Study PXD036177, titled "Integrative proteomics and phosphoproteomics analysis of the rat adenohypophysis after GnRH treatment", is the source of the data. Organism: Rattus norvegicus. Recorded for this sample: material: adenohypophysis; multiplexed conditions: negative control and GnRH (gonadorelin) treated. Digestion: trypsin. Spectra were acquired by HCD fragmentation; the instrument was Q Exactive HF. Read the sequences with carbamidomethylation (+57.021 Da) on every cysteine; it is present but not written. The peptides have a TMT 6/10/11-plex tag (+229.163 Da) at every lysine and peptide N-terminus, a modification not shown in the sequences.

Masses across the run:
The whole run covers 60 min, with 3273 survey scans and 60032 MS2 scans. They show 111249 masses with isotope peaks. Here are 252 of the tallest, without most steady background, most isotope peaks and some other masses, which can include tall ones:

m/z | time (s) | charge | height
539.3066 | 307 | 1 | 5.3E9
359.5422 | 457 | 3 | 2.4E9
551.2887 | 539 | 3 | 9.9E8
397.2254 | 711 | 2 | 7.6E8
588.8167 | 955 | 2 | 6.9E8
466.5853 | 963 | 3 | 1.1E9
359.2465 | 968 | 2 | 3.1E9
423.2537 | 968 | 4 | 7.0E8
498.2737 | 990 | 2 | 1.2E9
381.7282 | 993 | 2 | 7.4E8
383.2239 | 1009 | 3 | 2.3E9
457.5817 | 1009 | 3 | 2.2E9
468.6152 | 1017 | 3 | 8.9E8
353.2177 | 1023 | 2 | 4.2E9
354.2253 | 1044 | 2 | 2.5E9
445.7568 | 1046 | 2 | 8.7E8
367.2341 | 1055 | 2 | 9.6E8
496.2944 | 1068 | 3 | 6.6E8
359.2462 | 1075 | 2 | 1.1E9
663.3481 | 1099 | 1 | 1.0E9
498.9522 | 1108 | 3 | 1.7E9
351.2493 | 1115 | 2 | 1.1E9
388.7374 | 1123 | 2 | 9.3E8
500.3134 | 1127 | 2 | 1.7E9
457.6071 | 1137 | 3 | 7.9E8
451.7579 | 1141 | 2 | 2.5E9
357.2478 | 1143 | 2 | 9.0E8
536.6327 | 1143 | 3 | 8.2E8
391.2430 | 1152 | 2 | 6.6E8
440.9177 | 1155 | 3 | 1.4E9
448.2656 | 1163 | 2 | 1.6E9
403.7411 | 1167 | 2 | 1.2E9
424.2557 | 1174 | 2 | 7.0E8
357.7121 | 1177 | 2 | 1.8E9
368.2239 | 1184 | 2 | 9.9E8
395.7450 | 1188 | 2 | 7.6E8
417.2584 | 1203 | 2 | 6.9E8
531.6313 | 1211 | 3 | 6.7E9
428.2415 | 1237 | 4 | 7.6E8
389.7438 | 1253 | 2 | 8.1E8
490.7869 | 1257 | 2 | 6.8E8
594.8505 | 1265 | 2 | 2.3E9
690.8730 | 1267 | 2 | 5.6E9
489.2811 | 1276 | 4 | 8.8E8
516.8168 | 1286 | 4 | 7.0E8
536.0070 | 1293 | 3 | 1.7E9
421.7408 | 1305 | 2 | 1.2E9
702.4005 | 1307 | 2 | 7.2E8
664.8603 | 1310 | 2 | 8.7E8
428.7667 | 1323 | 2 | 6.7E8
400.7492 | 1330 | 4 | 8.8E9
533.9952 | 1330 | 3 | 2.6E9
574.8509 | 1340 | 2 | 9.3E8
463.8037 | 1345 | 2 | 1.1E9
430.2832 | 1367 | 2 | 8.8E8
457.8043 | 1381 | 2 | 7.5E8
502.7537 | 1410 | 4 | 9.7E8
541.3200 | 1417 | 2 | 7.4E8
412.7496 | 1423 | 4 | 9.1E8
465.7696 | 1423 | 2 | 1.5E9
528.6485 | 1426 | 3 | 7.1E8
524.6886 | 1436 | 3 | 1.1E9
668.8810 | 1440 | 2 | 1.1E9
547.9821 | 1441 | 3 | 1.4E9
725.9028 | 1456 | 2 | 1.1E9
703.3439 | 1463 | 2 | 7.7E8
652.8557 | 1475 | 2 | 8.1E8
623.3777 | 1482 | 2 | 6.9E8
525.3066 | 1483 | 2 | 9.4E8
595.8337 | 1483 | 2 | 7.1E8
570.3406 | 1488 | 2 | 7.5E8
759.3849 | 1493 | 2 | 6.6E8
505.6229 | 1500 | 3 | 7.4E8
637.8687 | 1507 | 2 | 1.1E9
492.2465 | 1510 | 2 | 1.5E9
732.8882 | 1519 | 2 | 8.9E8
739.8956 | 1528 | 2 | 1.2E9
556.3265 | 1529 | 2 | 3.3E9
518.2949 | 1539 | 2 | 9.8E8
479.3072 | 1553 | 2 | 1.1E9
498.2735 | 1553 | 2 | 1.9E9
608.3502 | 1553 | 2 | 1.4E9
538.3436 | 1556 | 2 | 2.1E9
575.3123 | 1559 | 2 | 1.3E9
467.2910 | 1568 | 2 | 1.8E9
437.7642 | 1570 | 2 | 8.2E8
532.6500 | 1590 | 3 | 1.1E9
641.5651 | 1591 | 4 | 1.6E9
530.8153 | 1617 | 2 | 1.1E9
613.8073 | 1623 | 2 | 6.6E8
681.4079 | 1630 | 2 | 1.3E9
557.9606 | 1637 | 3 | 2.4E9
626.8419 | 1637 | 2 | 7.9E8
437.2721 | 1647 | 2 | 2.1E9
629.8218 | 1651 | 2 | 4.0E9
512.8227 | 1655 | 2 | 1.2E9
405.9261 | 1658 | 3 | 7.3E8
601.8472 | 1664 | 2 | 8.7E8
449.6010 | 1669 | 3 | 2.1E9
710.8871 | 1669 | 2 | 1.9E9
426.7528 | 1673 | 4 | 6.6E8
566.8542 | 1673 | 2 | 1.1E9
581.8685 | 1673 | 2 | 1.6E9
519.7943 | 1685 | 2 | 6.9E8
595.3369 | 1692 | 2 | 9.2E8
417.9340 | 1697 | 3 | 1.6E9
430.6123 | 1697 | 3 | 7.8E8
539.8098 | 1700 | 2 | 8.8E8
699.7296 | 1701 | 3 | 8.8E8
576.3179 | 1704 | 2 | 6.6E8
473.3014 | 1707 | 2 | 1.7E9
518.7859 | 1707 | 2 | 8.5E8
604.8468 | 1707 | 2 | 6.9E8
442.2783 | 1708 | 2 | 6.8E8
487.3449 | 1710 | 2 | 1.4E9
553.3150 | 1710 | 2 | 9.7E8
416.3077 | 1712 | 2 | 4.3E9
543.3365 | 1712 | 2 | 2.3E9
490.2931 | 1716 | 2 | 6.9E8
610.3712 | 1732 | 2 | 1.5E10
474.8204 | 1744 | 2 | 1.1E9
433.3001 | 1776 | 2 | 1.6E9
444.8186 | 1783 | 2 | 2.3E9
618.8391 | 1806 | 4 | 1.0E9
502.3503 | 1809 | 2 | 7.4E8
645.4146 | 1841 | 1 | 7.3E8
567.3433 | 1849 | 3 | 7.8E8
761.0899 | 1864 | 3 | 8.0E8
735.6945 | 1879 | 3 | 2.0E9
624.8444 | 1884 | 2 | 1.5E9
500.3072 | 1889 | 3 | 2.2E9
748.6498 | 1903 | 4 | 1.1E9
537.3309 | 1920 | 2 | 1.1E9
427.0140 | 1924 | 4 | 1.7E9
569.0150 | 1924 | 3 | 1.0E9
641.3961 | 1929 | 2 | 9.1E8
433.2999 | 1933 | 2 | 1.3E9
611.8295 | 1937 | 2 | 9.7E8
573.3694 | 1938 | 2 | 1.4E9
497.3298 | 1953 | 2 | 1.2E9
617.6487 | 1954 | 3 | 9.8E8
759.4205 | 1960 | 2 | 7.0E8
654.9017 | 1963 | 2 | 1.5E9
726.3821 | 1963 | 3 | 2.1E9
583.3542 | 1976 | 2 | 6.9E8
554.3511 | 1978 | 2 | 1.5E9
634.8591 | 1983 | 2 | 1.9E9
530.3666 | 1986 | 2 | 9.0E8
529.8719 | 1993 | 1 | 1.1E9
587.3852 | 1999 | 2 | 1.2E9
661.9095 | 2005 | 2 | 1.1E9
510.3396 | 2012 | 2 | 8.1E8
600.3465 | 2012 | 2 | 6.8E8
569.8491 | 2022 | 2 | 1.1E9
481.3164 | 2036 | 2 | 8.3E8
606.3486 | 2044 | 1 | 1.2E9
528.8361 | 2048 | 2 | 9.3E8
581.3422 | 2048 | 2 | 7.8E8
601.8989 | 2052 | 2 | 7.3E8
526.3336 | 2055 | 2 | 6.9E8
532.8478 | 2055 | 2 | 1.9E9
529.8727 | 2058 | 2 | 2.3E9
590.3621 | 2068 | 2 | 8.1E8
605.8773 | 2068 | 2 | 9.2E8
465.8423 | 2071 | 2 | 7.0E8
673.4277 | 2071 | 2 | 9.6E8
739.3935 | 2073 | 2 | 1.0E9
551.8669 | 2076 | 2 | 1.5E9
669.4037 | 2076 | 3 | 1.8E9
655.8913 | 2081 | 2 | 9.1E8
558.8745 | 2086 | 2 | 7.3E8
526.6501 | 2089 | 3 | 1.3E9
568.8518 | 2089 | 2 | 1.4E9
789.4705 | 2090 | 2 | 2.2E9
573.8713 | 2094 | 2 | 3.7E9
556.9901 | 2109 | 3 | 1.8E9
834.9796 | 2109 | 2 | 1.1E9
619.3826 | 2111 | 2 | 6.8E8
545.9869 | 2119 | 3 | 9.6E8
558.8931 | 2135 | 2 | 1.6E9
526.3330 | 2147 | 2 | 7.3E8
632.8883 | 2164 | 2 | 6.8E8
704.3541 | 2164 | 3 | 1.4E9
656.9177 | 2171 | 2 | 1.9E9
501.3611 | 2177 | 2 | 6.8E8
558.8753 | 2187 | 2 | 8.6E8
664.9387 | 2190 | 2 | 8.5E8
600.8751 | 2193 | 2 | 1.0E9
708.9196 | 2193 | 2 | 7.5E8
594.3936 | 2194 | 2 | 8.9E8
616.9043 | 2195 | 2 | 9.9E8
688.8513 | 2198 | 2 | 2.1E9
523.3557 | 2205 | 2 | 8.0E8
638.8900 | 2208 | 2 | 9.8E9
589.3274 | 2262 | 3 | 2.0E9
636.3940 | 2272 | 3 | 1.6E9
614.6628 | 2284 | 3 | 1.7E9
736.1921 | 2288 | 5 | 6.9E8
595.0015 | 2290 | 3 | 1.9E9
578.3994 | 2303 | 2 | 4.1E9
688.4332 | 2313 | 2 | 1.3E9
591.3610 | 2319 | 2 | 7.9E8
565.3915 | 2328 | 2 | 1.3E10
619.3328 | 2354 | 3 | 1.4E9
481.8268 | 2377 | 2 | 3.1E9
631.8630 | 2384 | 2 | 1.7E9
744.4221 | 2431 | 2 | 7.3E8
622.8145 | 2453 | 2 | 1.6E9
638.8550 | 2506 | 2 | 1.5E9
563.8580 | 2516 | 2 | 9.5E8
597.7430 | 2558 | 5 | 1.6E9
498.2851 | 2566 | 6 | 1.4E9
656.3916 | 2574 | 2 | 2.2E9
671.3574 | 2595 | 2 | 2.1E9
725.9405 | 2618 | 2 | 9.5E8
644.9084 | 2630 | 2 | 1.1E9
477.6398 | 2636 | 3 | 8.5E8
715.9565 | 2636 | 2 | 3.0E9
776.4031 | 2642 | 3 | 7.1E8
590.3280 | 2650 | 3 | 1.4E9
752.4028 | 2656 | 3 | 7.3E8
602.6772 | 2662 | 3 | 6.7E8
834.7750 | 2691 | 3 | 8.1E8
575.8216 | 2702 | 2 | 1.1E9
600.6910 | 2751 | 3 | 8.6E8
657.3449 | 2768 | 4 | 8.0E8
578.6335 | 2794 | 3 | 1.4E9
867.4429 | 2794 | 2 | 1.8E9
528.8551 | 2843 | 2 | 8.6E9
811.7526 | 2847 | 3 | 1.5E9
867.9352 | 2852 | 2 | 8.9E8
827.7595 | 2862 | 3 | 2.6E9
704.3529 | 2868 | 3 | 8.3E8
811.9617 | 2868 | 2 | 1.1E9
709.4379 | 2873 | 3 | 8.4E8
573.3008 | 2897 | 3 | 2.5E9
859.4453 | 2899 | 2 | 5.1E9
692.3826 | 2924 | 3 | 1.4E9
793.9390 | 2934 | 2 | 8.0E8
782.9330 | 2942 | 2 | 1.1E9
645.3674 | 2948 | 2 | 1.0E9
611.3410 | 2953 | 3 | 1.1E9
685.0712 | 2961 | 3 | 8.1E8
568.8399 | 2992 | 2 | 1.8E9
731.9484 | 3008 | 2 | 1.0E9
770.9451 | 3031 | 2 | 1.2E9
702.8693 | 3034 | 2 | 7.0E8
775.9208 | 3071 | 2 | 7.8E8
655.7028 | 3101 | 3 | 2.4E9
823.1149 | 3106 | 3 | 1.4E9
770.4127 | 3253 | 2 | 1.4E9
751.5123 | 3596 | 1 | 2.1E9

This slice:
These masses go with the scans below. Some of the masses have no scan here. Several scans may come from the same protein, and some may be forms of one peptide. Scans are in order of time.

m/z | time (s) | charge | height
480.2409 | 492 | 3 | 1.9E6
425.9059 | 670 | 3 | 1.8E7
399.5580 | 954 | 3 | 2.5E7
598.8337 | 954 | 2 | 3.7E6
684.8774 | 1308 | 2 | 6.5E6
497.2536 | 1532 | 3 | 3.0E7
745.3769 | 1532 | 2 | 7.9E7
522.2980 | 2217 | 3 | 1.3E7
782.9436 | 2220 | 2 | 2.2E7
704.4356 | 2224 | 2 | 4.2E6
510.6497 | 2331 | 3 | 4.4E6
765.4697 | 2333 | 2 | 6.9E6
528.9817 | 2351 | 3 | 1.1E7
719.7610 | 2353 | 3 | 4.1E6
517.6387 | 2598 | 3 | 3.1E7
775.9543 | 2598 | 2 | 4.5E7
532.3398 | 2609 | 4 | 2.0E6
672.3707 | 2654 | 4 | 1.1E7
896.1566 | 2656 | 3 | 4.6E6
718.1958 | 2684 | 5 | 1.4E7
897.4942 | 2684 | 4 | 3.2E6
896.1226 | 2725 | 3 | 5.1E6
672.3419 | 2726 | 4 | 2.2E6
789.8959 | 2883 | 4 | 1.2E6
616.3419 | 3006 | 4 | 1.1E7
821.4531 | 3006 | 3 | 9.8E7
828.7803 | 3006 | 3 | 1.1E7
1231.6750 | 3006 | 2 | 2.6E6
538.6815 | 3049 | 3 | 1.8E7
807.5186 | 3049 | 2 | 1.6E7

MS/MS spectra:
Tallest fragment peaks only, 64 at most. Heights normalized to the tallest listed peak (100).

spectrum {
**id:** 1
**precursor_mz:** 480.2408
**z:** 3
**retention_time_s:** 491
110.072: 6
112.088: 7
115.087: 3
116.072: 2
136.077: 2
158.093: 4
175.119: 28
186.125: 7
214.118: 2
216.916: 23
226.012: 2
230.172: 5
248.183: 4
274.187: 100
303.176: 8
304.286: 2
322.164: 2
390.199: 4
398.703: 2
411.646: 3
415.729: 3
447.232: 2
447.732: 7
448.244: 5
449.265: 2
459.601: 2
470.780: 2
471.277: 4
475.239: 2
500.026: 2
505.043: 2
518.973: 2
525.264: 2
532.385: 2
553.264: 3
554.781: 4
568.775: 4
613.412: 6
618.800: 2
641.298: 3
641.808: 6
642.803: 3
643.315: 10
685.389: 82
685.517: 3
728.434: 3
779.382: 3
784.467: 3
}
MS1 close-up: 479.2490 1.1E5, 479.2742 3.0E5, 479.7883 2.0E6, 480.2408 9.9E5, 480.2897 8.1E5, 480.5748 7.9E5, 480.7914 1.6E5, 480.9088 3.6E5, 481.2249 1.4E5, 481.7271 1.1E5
Candidates, best first:
- CYSRPNEQR 0.99
Fragment ions:
175.119 y1
303.176 y2
643.315 y5
322.164 y5(2+)
525.264 y8(2+)
390.199 b1
553.264 b2
398.703 b4(2+)
447.232 b5(2+)
568.775 b7(2+)
158.093 y1-NH3
779.382 b4-NH3
112.088 imm R-NH3
136.077 imm Y
230.172 cleaved tag

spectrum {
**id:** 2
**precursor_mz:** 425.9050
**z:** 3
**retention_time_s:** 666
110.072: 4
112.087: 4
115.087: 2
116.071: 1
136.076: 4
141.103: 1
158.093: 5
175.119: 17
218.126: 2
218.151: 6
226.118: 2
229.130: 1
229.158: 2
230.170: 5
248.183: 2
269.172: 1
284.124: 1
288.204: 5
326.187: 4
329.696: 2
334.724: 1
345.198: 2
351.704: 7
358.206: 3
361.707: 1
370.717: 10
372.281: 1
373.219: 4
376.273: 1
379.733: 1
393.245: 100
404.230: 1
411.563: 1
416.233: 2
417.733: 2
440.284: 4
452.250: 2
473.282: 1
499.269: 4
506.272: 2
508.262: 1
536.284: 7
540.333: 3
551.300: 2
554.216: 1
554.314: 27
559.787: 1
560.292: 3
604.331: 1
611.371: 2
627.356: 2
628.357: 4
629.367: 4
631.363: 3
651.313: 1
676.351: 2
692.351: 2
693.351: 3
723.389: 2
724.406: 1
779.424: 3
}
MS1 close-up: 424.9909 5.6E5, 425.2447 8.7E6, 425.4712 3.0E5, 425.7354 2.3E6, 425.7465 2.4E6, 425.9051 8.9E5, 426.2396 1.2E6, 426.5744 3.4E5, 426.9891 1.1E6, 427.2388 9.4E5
Candidates, best first:
- ARPADYPTR 0.60
Fragment ions:
175.119 y1
373.219 y3
536.284 y4
651.313 y5
229.158 b2(2+)
370.717 b5(2+)
452.250 b6(2+)
551.300 b8(2+)
158.093 y1-NH3
440.284 b2-NH3
269.172 b3-NH3(2+)
361.707 b5-H2O(2+)
284.124 internal PAD
112.087 imm R-NH3
136.076 imm Y
230.170 cleaved tag

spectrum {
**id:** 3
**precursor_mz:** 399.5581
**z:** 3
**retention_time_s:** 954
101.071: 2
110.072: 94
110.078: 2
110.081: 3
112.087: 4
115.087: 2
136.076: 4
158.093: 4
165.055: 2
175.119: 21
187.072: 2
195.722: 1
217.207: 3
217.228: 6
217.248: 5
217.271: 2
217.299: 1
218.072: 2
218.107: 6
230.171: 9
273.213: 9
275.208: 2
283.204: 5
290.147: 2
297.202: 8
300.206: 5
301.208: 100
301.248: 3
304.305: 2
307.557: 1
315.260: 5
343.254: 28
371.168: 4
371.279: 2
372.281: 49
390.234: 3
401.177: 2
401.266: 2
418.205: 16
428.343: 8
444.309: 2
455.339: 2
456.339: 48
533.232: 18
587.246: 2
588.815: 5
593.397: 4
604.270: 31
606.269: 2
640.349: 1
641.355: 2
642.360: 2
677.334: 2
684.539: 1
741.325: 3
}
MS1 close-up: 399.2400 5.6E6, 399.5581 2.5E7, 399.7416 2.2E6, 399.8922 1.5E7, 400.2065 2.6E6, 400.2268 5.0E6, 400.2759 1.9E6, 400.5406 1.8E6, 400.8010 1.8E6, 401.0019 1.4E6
Candidates, best first:
- LIHADQDR 0.99
Fragment ions:
175.119 y1
290.147 y2
418.205 y3
533.232 y4
604.270 y5
741.325 y6
371.168 y6(2+)
343.254 b1
456.339 b2
593.397 b3
297.202 b3(2+)
390.234 b5(2+)
158.093 y1-NH3
401.177 y3-NH3
587.246 y5-NH3
315.260 a1
428.343 a2
187.072 internal AD
101.071 imm Q
110.072 imm H
112.087 imm R-NH3
230.171 cleaved tag

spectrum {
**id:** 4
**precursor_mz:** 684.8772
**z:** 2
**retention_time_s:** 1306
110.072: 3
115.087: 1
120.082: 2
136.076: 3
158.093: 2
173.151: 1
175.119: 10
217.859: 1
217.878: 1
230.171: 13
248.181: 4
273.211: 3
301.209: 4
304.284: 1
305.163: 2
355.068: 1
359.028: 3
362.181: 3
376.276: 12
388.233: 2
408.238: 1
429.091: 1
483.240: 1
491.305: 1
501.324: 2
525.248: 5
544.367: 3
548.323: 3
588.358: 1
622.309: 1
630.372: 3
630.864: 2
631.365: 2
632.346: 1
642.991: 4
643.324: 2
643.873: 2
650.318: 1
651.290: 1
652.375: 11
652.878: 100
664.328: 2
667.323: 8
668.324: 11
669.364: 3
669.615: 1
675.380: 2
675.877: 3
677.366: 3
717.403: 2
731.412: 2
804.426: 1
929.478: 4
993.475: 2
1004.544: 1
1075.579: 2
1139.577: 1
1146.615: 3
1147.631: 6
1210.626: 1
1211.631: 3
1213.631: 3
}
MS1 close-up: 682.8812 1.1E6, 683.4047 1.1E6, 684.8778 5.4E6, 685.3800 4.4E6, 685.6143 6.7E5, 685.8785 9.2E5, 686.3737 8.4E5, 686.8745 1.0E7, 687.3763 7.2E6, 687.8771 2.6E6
Candidates, best first:
- ASLETM(+15.99)DK 0.90
Fragment ions:
376.276 y1
491.305 y2
301.209 b1
388.233 b2
501.324 b3
630.372 b4
731.412 b5
993.475 b7
804.426 y5-CH4SO
1004.544 y7-CH4SO
929.478 b7-CH4SO
273.211 a1
652.878 prec-CH4SO(2+)
675.877 prec-H2O(2+)
230.171 cleaved tag

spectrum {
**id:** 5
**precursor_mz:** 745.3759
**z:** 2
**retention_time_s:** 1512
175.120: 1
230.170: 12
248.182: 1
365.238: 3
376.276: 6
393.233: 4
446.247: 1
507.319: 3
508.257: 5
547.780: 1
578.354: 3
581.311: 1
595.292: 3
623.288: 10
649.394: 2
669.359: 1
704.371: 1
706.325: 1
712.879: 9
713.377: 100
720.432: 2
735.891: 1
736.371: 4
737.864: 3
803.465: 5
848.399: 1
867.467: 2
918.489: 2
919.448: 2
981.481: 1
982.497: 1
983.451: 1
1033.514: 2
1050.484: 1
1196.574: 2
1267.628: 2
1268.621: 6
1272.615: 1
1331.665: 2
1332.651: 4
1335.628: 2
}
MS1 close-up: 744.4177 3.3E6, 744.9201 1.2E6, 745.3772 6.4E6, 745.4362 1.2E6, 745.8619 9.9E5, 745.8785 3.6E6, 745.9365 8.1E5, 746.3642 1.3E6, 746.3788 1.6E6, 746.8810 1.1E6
Candidates, best first:
- YDDM(+15.99)AAAMK 0.99
Fragment ions:
376.276 y1
507.319 y2
578.354 y3
649.394 y4
720.432 y5
867.467 y6
982.497 y7
393.233 b1
508.257 b2
623.288 b3
983.451 b7
803.465 y6-CH4SO
706.325 b4-CH4SO
848.399 b6-CH4SO
1050.484 b8-CH4SO
365.238 a1
595.292 a3
713.377 prec-CH4SO(2+)
736.371 prec-H2O(2+)
230.170 cleaved tag

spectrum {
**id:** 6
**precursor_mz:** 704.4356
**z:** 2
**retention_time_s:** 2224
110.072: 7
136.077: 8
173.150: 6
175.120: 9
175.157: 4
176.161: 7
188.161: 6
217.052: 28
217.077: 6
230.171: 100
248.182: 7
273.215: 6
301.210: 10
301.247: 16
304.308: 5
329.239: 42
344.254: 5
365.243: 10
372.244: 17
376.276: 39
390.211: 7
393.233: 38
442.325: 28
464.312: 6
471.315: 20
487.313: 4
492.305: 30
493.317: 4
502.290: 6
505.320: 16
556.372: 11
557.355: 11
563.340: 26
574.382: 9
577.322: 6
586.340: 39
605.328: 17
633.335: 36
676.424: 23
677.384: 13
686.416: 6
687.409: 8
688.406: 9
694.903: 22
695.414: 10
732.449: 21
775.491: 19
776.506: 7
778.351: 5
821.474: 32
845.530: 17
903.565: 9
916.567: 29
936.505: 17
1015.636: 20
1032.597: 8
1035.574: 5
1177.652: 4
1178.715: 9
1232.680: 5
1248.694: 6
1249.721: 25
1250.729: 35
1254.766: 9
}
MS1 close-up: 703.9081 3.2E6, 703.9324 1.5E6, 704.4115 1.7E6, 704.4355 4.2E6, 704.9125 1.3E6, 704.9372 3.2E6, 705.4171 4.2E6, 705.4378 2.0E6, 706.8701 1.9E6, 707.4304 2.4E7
Candidates, best first:
- YVALVQEK 0.95
- YVAIVQEK 0.05
The sequence fits with Ile and with Leu.
Fragment ions, taking the likeliest candidate:
376.276 y1
505.320 y2
732.449 y4
845.530 y5
916.567 y6
1015.636 y7
393.233 b1
492.305 b2
563.340 b3
676.424 b4
775.491 b5
1032.597 b7
487.313 y2-H2O
365.243 a1
464.312 a2
136.077 imm Y
230.171 cleaved tag

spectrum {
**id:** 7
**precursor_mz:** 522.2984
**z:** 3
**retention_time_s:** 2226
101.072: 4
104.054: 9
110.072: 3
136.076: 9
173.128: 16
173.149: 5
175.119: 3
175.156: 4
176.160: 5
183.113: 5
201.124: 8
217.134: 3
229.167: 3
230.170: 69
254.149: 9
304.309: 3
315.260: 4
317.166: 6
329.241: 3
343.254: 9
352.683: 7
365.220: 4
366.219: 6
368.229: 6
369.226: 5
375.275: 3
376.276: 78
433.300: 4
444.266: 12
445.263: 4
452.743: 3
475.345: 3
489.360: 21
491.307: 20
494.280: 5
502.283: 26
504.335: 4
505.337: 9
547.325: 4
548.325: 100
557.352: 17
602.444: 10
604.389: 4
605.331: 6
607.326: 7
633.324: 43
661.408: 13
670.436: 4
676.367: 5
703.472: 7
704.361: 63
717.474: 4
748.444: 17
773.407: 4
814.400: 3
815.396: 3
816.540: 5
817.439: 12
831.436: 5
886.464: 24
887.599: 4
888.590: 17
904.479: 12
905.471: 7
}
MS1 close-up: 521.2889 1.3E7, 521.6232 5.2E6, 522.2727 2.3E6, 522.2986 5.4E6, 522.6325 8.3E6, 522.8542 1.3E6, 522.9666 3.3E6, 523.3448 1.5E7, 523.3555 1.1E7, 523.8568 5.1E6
Candidates, best first:
- SQGMALSLGDK 0.99
Fragment ions:
376.276 y1
491.307 y2
548.325 y3
661.408 y4
748.444 y5
445.263 b2
502.283 b3
633.324 b4
704.361 b5
817.439 b6
904.479 b7
886.464 b7-H2O
605.331 a4
676.367 a5
173.128 internal LS-CO
183.113 internal LS-H2O
201.124 internal LS
101.072 imm Q
104.054 imm M
230.170 cleaved tag

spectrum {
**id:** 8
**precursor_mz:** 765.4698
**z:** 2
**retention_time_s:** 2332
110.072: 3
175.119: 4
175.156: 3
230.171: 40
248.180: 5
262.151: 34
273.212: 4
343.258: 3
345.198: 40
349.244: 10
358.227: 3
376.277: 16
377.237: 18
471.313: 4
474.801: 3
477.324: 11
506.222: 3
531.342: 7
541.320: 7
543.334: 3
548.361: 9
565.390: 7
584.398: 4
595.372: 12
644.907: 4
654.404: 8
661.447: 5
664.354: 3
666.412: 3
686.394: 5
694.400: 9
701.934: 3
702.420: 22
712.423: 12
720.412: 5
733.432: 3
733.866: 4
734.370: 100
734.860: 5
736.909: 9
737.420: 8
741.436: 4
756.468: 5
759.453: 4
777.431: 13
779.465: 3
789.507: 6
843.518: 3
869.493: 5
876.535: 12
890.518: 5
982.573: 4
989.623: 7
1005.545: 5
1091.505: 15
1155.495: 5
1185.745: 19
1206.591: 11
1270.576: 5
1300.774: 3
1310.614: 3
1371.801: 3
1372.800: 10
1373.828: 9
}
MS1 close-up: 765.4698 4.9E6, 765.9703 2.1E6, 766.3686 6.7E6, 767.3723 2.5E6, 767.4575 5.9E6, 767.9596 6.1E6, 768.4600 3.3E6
Candidates, best first:
- DPVLSGAIATK 0.99
Fragment ions:
376.277 y1
477.324 y2
548.361 y3
661.447 y4
789.507 y6
876.535 y7
989.623 y8
1185.745 y10
345.198 b1
541.320 b3
654.404 b4
741.436 b5
869.493 b7
982.573 b8
756.468 prec-H2O(2+)
230.171 cleaved tag

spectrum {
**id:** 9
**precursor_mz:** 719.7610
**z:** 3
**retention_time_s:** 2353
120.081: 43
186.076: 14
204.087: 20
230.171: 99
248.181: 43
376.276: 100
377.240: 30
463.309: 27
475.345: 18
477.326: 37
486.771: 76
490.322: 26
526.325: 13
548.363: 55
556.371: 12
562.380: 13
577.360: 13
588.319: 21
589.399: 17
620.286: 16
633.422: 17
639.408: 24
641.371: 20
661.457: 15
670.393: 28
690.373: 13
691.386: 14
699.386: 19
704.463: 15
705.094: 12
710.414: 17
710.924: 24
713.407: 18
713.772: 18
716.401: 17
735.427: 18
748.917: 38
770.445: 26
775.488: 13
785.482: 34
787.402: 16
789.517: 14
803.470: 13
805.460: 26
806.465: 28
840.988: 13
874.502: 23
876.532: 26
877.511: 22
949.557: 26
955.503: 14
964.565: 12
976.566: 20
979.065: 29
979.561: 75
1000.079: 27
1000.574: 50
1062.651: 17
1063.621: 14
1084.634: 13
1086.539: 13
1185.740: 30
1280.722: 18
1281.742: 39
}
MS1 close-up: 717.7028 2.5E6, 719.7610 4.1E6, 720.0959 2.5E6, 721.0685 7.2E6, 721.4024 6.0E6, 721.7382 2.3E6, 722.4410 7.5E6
Against scan 8, this peptide measures about 627.34 Da heavier. The peaks in common include that scan's y1, y2, y3, y4, y6, y7 and y10. Shifted by that mass: that scan's b4 to 1281.742 (b9 here).
Candidates, best first:
- TQELRDPVLSGAIATK 0.99
Fragment ions:
376.276 y1
477.326 y2
548.363 y3
661.457 y4
789.517 y6
876.532 y7
1185.740 y10
785.482 y13(2+)
588.319 b3
486.771 b6(2+)
1281.742 b9
641.371 b9(2+)
713.407 b11(2+)
748.917 b12(2+)
805.460 b13(2+)
840.988 b14(2+)
955.503 b6-NH3
230.171 cleaved tag
Probable co-eluting peptide: FLSSAAAVSK, 2+, precursor 719.94. Ions: y2 463.309, b2 490.322, y3 562.380, b3 577.360, b5 735.427, y6 775.488, b6 806.465, y8 949.557, b8 976.566

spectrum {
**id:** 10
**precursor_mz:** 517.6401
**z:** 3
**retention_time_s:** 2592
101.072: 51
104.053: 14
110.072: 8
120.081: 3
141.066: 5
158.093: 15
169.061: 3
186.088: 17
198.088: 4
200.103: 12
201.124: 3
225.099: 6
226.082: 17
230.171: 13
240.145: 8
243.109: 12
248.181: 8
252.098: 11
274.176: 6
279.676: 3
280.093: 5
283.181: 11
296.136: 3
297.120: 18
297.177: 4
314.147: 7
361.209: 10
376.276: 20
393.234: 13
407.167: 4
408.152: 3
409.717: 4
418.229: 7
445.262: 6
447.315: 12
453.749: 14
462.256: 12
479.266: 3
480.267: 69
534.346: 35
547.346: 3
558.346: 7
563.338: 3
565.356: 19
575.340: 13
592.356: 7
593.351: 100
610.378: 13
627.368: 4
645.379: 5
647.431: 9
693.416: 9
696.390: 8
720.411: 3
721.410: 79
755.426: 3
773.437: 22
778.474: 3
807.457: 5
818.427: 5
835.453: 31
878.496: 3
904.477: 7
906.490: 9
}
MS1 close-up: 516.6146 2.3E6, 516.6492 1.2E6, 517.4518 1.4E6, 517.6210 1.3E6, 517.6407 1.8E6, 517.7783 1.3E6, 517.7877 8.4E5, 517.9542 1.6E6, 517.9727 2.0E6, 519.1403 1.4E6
Candidates, best first:
- QSLSQMLSAK 0.99
Fragment ions:
376.276 y1
447.315 y2
534.346 y3
647.431 y4
778.474 y5
445.262 b2
558.346 b3
645.379 b4
773.437 b5
904.477 b6
627.368 b4-H2O
755.426 b5-H2O
101.072 imm Q
104.053 imm M
230.171 cleaved tag

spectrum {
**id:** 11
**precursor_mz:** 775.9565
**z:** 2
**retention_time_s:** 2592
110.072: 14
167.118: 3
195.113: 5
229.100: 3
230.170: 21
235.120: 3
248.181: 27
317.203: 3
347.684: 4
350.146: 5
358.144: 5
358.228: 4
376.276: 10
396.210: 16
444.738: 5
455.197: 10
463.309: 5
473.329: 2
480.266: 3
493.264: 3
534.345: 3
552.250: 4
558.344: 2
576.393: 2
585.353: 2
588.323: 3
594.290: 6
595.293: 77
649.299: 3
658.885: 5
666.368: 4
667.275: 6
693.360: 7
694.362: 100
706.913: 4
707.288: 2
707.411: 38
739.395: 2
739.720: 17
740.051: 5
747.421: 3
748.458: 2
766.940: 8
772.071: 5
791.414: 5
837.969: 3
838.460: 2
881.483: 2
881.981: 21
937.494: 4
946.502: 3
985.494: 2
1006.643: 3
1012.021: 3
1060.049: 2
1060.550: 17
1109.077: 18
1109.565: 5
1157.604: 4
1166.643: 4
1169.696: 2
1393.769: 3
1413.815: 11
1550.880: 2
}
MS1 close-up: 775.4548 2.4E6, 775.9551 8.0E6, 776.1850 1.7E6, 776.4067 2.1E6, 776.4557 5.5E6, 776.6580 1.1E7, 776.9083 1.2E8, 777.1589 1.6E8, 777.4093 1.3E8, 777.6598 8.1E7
The same neutral mass as scan 10, in a different charge state and at about the same time. Recurring here: scan 10's b3, y1 and y3.
Candidates, best first:
- QSLSQMLSAK 0.90
Fragment ions:
376.276 y1
534.345 y3
358.228 b1
558.344 b3
1157.604 b9-H2O
766.940 prec-H2O(2+)
230.170 cleaved tag

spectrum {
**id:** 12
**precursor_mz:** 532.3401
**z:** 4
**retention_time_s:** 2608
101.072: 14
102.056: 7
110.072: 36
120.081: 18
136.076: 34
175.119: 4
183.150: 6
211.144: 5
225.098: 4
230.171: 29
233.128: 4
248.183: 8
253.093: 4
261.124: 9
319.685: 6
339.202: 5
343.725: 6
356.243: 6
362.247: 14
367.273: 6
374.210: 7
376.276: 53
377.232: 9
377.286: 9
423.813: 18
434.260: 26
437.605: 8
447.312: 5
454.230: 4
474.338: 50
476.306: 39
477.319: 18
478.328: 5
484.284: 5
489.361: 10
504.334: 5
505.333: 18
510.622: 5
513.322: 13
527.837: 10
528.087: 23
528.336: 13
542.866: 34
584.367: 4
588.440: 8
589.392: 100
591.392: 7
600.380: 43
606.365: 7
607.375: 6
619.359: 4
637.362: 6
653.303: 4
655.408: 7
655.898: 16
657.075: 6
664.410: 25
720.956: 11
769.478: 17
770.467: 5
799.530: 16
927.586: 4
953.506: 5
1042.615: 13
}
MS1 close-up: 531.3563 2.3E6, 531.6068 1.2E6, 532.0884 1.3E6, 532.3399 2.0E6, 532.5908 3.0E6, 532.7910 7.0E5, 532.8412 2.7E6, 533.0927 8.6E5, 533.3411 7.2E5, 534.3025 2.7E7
Candidates, best first:
- FVLPLQDHTIKK 0.99
Fragment ions:
376.276 y1
367.273 y2(2+)
423.813 y3(2+)
474.338 y4(2+)
542.866 y5(2+)
362.247 y5(3+)
600.380 y6(2+)
664.410 y7(2+)
720.956 y8(2+)
769.478 y9(2+)
513.322 y9(3+)
476.306 b2
589.392 b3
799.530 b5
927.586 b6
1042.615 b7
655.408 y7-H2O(2+)
655.898 y7-NH3(2+)
527.837 prec-H2O(4+)
528.087 prec-NH3(4+)
183.150 internal LP-CO
211.144 internal LP
225.098 internal DH-CO
253.093 internal DH
339.202 internal PLQ
454.230 internal PLQD
101.072 imm Q
110.072 imm H
120.081 imm F
230.171 cleaved tag
528.336 prec-NH3(4+) M+1

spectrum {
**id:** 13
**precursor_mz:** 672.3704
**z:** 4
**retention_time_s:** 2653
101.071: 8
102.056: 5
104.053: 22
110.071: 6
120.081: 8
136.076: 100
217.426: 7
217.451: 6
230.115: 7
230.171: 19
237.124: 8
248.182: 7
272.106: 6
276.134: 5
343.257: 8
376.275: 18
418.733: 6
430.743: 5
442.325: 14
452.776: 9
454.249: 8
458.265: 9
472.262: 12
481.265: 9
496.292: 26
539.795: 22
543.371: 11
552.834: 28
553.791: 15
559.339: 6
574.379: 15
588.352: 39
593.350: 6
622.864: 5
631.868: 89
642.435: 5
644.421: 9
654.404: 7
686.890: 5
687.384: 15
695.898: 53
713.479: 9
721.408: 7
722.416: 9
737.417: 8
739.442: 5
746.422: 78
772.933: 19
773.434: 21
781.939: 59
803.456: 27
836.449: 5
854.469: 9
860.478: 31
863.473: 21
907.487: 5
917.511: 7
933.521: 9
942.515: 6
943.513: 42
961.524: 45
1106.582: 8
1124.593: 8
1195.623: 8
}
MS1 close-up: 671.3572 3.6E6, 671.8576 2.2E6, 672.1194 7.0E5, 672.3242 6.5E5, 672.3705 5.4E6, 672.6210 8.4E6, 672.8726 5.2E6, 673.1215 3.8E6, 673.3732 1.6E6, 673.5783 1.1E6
Candidates, best first:
- LVTEMGTYATQSALSSSRPTK 0.99
Fragment ions:
376.275 y1
574.379 y3
452.776 y6(2+)
496.292 y7(2+)
552.834 y8(2+)
588.352 y9(2+)
631.868 y10(2+)
695.898 y11(2+)
746.422 y12(2+)
781.939 y13(2+)
863.473 y14(2+)
942.515 y16(2+)
343.257 b1
442.325 b2
543.371 b3
803.456 b5
860.478 b6
961.524 b7
1124.593 b8
1195.623 b9
622.864 y10-H2O(2+)
686.890 y11-H2O(2+)
687.384 y11-NH3(2+)
737.417 y12-H2O(2+)
772.933 y13-H2O(2+)
773.434 y13-NH3(2+)
854.469 y14-H2O(2+)
654.404 b4-H2O
943.513 b7-H2O
1106.582 b8-H2O
230.115 internal TQ
101.071 imm Q
102.056 imm E
104.053 imm M
136.076 imm Y
230.171 cleaved tag

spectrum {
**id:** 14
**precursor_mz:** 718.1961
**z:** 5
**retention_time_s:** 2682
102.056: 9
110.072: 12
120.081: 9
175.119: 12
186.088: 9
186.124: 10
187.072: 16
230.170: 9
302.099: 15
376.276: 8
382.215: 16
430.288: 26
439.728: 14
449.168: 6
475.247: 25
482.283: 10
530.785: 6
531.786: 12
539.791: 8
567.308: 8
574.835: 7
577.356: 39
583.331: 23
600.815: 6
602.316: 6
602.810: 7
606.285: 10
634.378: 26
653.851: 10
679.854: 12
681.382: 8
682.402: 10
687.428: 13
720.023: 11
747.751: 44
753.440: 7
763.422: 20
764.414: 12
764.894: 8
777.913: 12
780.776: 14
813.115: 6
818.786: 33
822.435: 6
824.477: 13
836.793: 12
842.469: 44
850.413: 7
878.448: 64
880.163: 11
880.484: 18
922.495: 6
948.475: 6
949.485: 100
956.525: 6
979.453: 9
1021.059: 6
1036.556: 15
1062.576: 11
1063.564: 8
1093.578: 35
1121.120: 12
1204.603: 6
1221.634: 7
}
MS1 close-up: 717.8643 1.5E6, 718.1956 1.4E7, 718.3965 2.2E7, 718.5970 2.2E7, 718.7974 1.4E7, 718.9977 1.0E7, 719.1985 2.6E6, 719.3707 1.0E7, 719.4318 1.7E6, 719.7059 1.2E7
Candidates, best first:
- SIFGEDALANVSIEKPVHQGPDAAVTGHIR 0.99
Fragment ions:
175.119 y1
482.283 y4
583.331 y5
682.402 y6
753.440 y7
824.477 y8
1036.556 y10
1093.578 y11
1221.634 y12
679.854 y13(2+)
777.913 y15(2+)
1021.059 y17(2+)
1121.120 y19(2+)
747.751 y19(3+)
780.776 y20(3+)
818.786 y21(3+)
842.469 y22(3+)
880.163 y23(3+)
430.288 b2
577.356 b3
634.378 b4
763.422 b5
878.448 b6
949.485 b7
1062.576 b8
1204.603 y12-NH3
602.316 y12-H2O(2+)
602.810 y12-NH3(2+)
186.088 internal AN
187.072 internal GE
302.099 internal GED
449.168 internal FGED
687.428 internal SIEK
102.056 imm E
110.072 imm H
120.081 imm F
230.170 cleaved tag

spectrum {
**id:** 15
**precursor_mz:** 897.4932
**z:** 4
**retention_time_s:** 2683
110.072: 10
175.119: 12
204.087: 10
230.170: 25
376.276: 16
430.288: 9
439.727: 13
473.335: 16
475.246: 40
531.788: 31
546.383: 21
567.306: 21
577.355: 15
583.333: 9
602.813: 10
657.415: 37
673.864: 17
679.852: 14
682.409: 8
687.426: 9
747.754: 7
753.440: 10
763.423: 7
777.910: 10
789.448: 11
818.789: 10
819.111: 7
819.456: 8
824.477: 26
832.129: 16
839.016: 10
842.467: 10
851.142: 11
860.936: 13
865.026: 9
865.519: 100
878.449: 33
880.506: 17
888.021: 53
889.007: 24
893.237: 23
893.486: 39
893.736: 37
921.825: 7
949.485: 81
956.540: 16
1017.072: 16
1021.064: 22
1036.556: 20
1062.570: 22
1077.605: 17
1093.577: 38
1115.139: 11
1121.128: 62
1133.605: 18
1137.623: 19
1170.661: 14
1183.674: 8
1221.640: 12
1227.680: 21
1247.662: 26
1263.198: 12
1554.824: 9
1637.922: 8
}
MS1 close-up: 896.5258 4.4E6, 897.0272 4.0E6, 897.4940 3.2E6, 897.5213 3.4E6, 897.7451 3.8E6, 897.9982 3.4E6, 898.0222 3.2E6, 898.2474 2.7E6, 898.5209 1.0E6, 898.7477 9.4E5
Same neutral mass as scan 14, at another charge and at about the same time. Recurring here: scan 14's y12, y13(2+), y15(2+), y17(2+), y19(2+), y19(3+), y21(3+) and y22(3+).
Candidates, best first:
- SIFGEDALANVSIEKPVHQGPDAAVTGHIR 0.99
Fragment ions:
175.119 y1
583.333 y5
682.409 y6
753.440 y7
824.477 y8
1036.556 y10
1093.577 y11
1221.640 y12
679.852 y13(2+)
1554.824 y15
777.910 y15(2+)
956.540 y16(2+)
1021.064 y17(2+)
1077.605 y18(2+)
1121.128 y19(2+)
747.754 y19(3+)
1170.661 y20(2+)
1227.680 y21(2+)
818.789 y21(3+)
1263.198 y22(2+)
842.467 y22(3+)
430.288 b2
577.355 b3
763.423 b5
878.449 b6
949.485 b7
1062.570 b8
1133.605 b9
1247.662 b10
1017.072 b15(2+)
1115.139 b17(2+)
1183.674 b18(2+)
789.448 b18(3+)
832.129 b19(3+)
851.142 b20(3+)
921.825 b22(3+)
602.813 y12-NH3(2+)
893.237 prec-NH3(4+)
687.426 internal SIEK
110.072 imm H
230.170 cleaved tag
893.486 prec-NH3(4+) M+1
893.736 prec-NH3(4+) M+2

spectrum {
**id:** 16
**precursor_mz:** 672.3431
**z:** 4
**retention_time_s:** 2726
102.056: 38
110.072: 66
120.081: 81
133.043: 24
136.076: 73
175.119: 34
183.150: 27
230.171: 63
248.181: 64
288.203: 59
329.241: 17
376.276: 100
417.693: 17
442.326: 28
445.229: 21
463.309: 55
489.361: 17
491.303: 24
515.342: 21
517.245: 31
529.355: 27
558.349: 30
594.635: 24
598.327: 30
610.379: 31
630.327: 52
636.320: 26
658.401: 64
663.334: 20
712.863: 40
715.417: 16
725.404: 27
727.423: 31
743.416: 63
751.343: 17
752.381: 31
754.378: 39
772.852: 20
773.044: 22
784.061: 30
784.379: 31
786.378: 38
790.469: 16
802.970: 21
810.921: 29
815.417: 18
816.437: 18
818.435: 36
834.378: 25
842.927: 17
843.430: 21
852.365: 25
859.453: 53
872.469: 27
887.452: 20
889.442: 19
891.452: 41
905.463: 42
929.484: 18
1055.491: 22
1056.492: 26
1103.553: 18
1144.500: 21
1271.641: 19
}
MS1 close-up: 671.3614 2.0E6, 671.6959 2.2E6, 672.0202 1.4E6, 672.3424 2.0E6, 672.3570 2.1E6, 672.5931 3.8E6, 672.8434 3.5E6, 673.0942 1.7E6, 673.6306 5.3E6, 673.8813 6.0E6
Candidates, best first:
- VLSECSPLM(+15.99)NDIFNKECR 0.99
Fragment ions:
175.119 y1
598.327 y7(2+)
712.863 y9(2+)
786.378 y10(2+)
842.927 y11(2+)
891.452 y12(2+)
594.635 y12(3+)
329.241 b1
442.326 b2
529.355 b3
658.401 b4
818.435 b5
905.463 b6
754.378 y10-CH4SO(2+)
810.921 y11-CH4SO(2+)
859.453 y12-CH4SO(2+)
887.452 b6-H2O
102.056 imm E
120.081 imm F
133.043 imm C(cam)
230.171 cleaved tag
843.430 y11(2+) M+1

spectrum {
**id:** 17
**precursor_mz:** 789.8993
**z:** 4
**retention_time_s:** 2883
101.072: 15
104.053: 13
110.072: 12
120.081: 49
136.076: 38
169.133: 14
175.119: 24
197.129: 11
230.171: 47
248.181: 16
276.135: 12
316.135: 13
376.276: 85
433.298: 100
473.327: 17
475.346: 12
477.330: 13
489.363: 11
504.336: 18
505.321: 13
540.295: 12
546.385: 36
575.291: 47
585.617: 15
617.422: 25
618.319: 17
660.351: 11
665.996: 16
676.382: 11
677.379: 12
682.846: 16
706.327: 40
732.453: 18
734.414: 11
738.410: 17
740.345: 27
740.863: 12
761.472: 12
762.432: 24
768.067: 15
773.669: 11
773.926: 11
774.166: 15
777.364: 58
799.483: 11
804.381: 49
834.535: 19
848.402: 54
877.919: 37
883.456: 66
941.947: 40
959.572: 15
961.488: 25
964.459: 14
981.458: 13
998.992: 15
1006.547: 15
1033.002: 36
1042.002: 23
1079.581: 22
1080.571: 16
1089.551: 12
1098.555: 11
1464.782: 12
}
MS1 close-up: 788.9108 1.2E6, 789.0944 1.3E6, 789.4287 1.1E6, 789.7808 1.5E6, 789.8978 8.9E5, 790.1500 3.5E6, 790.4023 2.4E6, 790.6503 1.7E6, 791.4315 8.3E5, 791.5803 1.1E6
Candidates, best first:
- NEMNCKEDQFQLSLLAAMGNTQR 0.99
Fragment ions:
175.119 y1
575.291 y5
706.327 y6
777.364 y7
848.402 y8
961.488 y9
618.319 b6(2+)
682.846 b7(2+)
740.345 b8(2+)
804.381 b9(2+)
877.919 b10(2+)
941.947 b11(2+)
1042.002 b13(2+)
1098.555 b14(2+)
1033.002 b13-H2O(2+)
1089.551 b14-H2O(2+)
101.072 imm Q
104.053 imm M
120.081 imm F
230.171 cleaved tag

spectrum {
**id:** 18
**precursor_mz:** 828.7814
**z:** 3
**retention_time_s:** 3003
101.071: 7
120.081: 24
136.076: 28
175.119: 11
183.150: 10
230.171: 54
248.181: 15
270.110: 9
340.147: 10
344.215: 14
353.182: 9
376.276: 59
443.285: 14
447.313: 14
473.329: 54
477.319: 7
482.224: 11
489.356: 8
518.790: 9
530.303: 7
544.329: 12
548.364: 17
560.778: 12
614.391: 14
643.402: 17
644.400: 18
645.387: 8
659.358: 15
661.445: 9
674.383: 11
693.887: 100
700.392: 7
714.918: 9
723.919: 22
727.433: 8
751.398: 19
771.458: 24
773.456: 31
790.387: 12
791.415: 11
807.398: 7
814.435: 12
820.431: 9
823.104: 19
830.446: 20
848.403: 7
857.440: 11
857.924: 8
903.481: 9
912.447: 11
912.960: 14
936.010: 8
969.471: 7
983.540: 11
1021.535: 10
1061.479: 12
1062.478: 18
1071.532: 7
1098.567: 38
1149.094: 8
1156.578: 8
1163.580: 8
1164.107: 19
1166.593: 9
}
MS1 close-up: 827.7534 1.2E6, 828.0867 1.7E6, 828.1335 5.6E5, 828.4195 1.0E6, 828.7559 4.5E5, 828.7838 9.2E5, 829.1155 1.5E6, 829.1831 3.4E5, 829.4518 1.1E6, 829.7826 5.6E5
Candidates, best first: unidentified

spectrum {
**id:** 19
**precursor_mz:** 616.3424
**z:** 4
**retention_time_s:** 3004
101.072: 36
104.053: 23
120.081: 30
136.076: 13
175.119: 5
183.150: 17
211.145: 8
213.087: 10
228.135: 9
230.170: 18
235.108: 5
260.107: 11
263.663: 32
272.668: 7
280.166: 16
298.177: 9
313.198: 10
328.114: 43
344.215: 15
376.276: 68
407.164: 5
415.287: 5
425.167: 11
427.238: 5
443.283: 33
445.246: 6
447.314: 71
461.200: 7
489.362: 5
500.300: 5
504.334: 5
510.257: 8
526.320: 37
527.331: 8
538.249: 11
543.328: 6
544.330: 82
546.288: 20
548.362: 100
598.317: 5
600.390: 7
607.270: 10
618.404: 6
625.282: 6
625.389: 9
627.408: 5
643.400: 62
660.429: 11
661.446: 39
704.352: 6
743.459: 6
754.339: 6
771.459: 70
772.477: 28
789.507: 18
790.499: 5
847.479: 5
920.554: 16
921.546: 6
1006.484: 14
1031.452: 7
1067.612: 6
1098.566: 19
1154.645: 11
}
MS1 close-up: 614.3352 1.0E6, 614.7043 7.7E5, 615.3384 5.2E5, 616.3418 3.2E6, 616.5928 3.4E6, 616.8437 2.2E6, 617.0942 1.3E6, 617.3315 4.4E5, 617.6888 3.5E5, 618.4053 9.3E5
Candidates, best first:
- NVTVQPDDPISFMQLTAK 0.99
Fragment ions:
376.276 y1
447.314 y2
548.362 y3
661.446 y4
789.507 y5
920.554 y6
1067.612 y7
1154.645 y8
344.215 b1
443.283 b2
544.330 b3
643.400 b4
771.459 b5
1098.566 b8
772.477 y5-NH3
526.320 b3-H2O
625.389 b4-H2O
415.287 a2
743.459 a5
183.150 internal PI-CO
211.145 internal PI
213.087 internal PD
228.135 internal VQ
235.108 internal SF
260.107 internal MQ
280.166 internal PIS-H2O
298.177 internal PIS
328.114 internal PDD
425.167 internal PDDP
445.246 internal PISF
538.249 internal PDDPI
625.282 internal PDDPIS
101.072 imm Q
104.053 imm M
120.081 imm F
230.170 cleaved tag

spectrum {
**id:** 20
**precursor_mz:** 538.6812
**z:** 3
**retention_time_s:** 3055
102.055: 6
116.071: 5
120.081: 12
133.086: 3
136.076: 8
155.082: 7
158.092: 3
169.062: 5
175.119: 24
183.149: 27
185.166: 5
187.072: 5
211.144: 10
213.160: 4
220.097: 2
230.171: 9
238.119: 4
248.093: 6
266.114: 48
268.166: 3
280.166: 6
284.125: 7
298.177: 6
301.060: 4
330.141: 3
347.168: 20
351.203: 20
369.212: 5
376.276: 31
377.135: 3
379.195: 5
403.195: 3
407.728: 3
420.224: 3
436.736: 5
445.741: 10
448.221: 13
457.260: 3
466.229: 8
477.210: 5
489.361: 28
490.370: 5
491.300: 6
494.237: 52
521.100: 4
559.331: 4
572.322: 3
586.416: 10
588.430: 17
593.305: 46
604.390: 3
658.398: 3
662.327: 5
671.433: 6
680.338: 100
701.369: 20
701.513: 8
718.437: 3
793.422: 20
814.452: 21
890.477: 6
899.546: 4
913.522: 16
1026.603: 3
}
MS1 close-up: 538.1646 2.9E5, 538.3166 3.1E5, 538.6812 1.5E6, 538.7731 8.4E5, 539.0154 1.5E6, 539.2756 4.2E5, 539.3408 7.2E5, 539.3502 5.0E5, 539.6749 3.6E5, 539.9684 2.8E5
Candidates, best first:
- NVEELVIVLK 0.99
Fragment ions:
376.276 y1
489.361 y2
588.430 y3
701.513 y4
572.322 b3
701.369 b4
814.452 b5
913.522 b6
1026.603 b7
102.055 imm E
230.171 cleaved tag

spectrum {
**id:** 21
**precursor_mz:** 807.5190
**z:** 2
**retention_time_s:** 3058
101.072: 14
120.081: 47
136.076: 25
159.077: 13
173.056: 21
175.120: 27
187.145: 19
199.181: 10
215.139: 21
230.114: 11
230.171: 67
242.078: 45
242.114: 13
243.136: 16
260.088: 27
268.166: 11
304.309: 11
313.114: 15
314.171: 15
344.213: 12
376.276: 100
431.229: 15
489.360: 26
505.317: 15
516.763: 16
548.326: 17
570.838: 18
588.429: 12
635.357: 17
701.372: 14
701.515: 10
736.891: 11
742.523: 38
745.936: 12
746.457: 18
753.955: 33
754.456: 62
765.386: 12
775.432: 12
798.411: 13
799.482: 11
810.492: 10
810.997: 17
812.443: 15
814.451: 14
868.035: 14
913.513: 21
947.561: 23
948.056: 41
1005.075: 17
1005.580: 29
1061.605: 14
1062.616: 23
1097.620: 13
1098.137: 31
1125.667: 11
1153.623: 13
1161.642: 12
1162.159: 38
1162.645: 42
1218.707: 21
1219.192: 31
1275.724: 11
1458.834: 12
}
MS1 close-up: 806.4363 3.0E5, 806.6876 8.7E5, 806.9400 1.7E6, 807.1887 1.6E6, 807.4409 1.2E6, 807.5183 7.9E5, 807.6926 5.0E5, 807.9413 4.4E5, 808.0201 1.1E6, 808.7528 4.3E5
Same neutral mass as scan 20, at another charge and at about the same time. Shared peaks include scan 20's b4, b5, b6, y1, y2, y3 and y4.
Candidates, best first:
- NVEELVIVLK 0.99
Fragment ions:
376.276 y1
489.360 y2
588.429 y3
701.515 y4
344.213 b1
701.372 b4
814.451 b5
913.513 b6
1125.667 b8
230.171 cleaved tag

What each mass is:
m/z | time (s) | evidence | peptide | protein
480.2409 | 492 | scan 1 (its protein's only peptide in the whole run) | CYSRPNEQR | Tmem184b (rests on one peptide)
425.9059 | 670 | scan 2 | ARPADYPTR (uncertain) | Chkb, if the peptide is right
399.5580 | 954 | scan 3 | LIHADQDR | Copb1
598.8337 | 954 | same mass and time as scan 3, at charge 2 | LIHADQDR | Copb1
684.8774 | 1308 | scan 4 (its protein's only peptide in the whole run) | ASLETM(+15.99)DK | Faah (rests on one peptide)
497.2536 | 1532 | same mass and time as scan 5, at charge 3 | YDDM(+15.99)AAAMK | Ywhab (or a close relative)
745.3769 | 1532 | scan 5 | YDDM(+15.99)AAAMK | Ywhab (or a close relative)
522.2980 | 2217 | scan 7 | SQGMALSLGDK | Copb1
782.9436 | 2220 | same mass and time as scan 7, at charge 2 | SQGMALSLGDK | Copb1
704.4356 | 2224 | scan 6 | YVALVQEK | Copb1
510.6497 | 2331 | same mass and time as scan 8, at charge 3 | DPVLSGAIATK | Chkb
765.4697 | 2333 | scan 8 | DPVLSGAIATK | Chkb
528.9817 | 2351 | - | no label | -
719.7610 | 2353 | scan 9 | TQELRDPVLSGAIATK | Chkb
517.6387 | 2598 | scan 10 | QSLSQMLSAK | Copb1
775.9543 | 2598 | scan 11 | QSLSQMLSAK | Copb1
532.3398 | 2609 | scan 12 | FVLPLQDHTIKK | Copb1
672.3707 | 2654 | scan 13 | LVTEMGTYATQSALSSSRPTK | Copb1
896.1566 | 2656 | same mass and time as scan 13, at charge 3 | LVTEMGTYATQSALSSSRPTK | Copb1
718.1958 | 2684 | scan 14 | SIFGEDALANVSIEKPVHQGPDAAVTGHIR | Copb1
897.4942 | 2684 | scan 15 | SIFGEDALANVSIEKPVHQGPDAAVTGHIR | Copb1
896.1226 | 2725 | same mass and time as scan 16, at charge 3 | VLSECSPLM(+15.99)NDIFNKECR | Copb1
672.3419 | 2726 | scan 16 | VLSECSPLM(+15.99)NDIFNKECR | Copb1
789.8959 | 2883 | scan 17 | NEMNCKEDQFQLSLLAAMGNTQR | Copb1
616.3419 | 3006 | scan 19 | NVTVQPDDPISFMQLTAK | Copb1
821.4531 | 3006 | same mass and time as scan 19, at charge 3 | NVTVQPDDPISFMQLTAK | Copb1
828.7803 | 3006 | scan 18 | no label | -
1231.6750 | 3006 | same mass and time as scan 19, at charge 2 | NVTVQPDDPISFMQLTAK | Copb1
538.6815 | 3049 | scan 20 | NVEELVIVLK | Copb1
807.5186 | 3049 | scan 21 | NVEELVIVLK | Copb1

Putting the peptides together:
- Scans 3, 6, 7, 10, 11, 12, 13, 14, 15, 16, 17, 19, 20 and 21: 11 peptides of Coatomer subunit beta (Copb1, P23514). These scans cover residues 65-76, 197-204, 352-361, 514-534, 568-575, 619-646, 662-702, 899-928 and 933-943 of its 953 residues.
- Scans 8 and 9: 2 peptides of Choline/ethanolamine kinase (Chkb, O54783). These scans cover residues 155-170 of its 394 residues. Scan 2 may belong here too.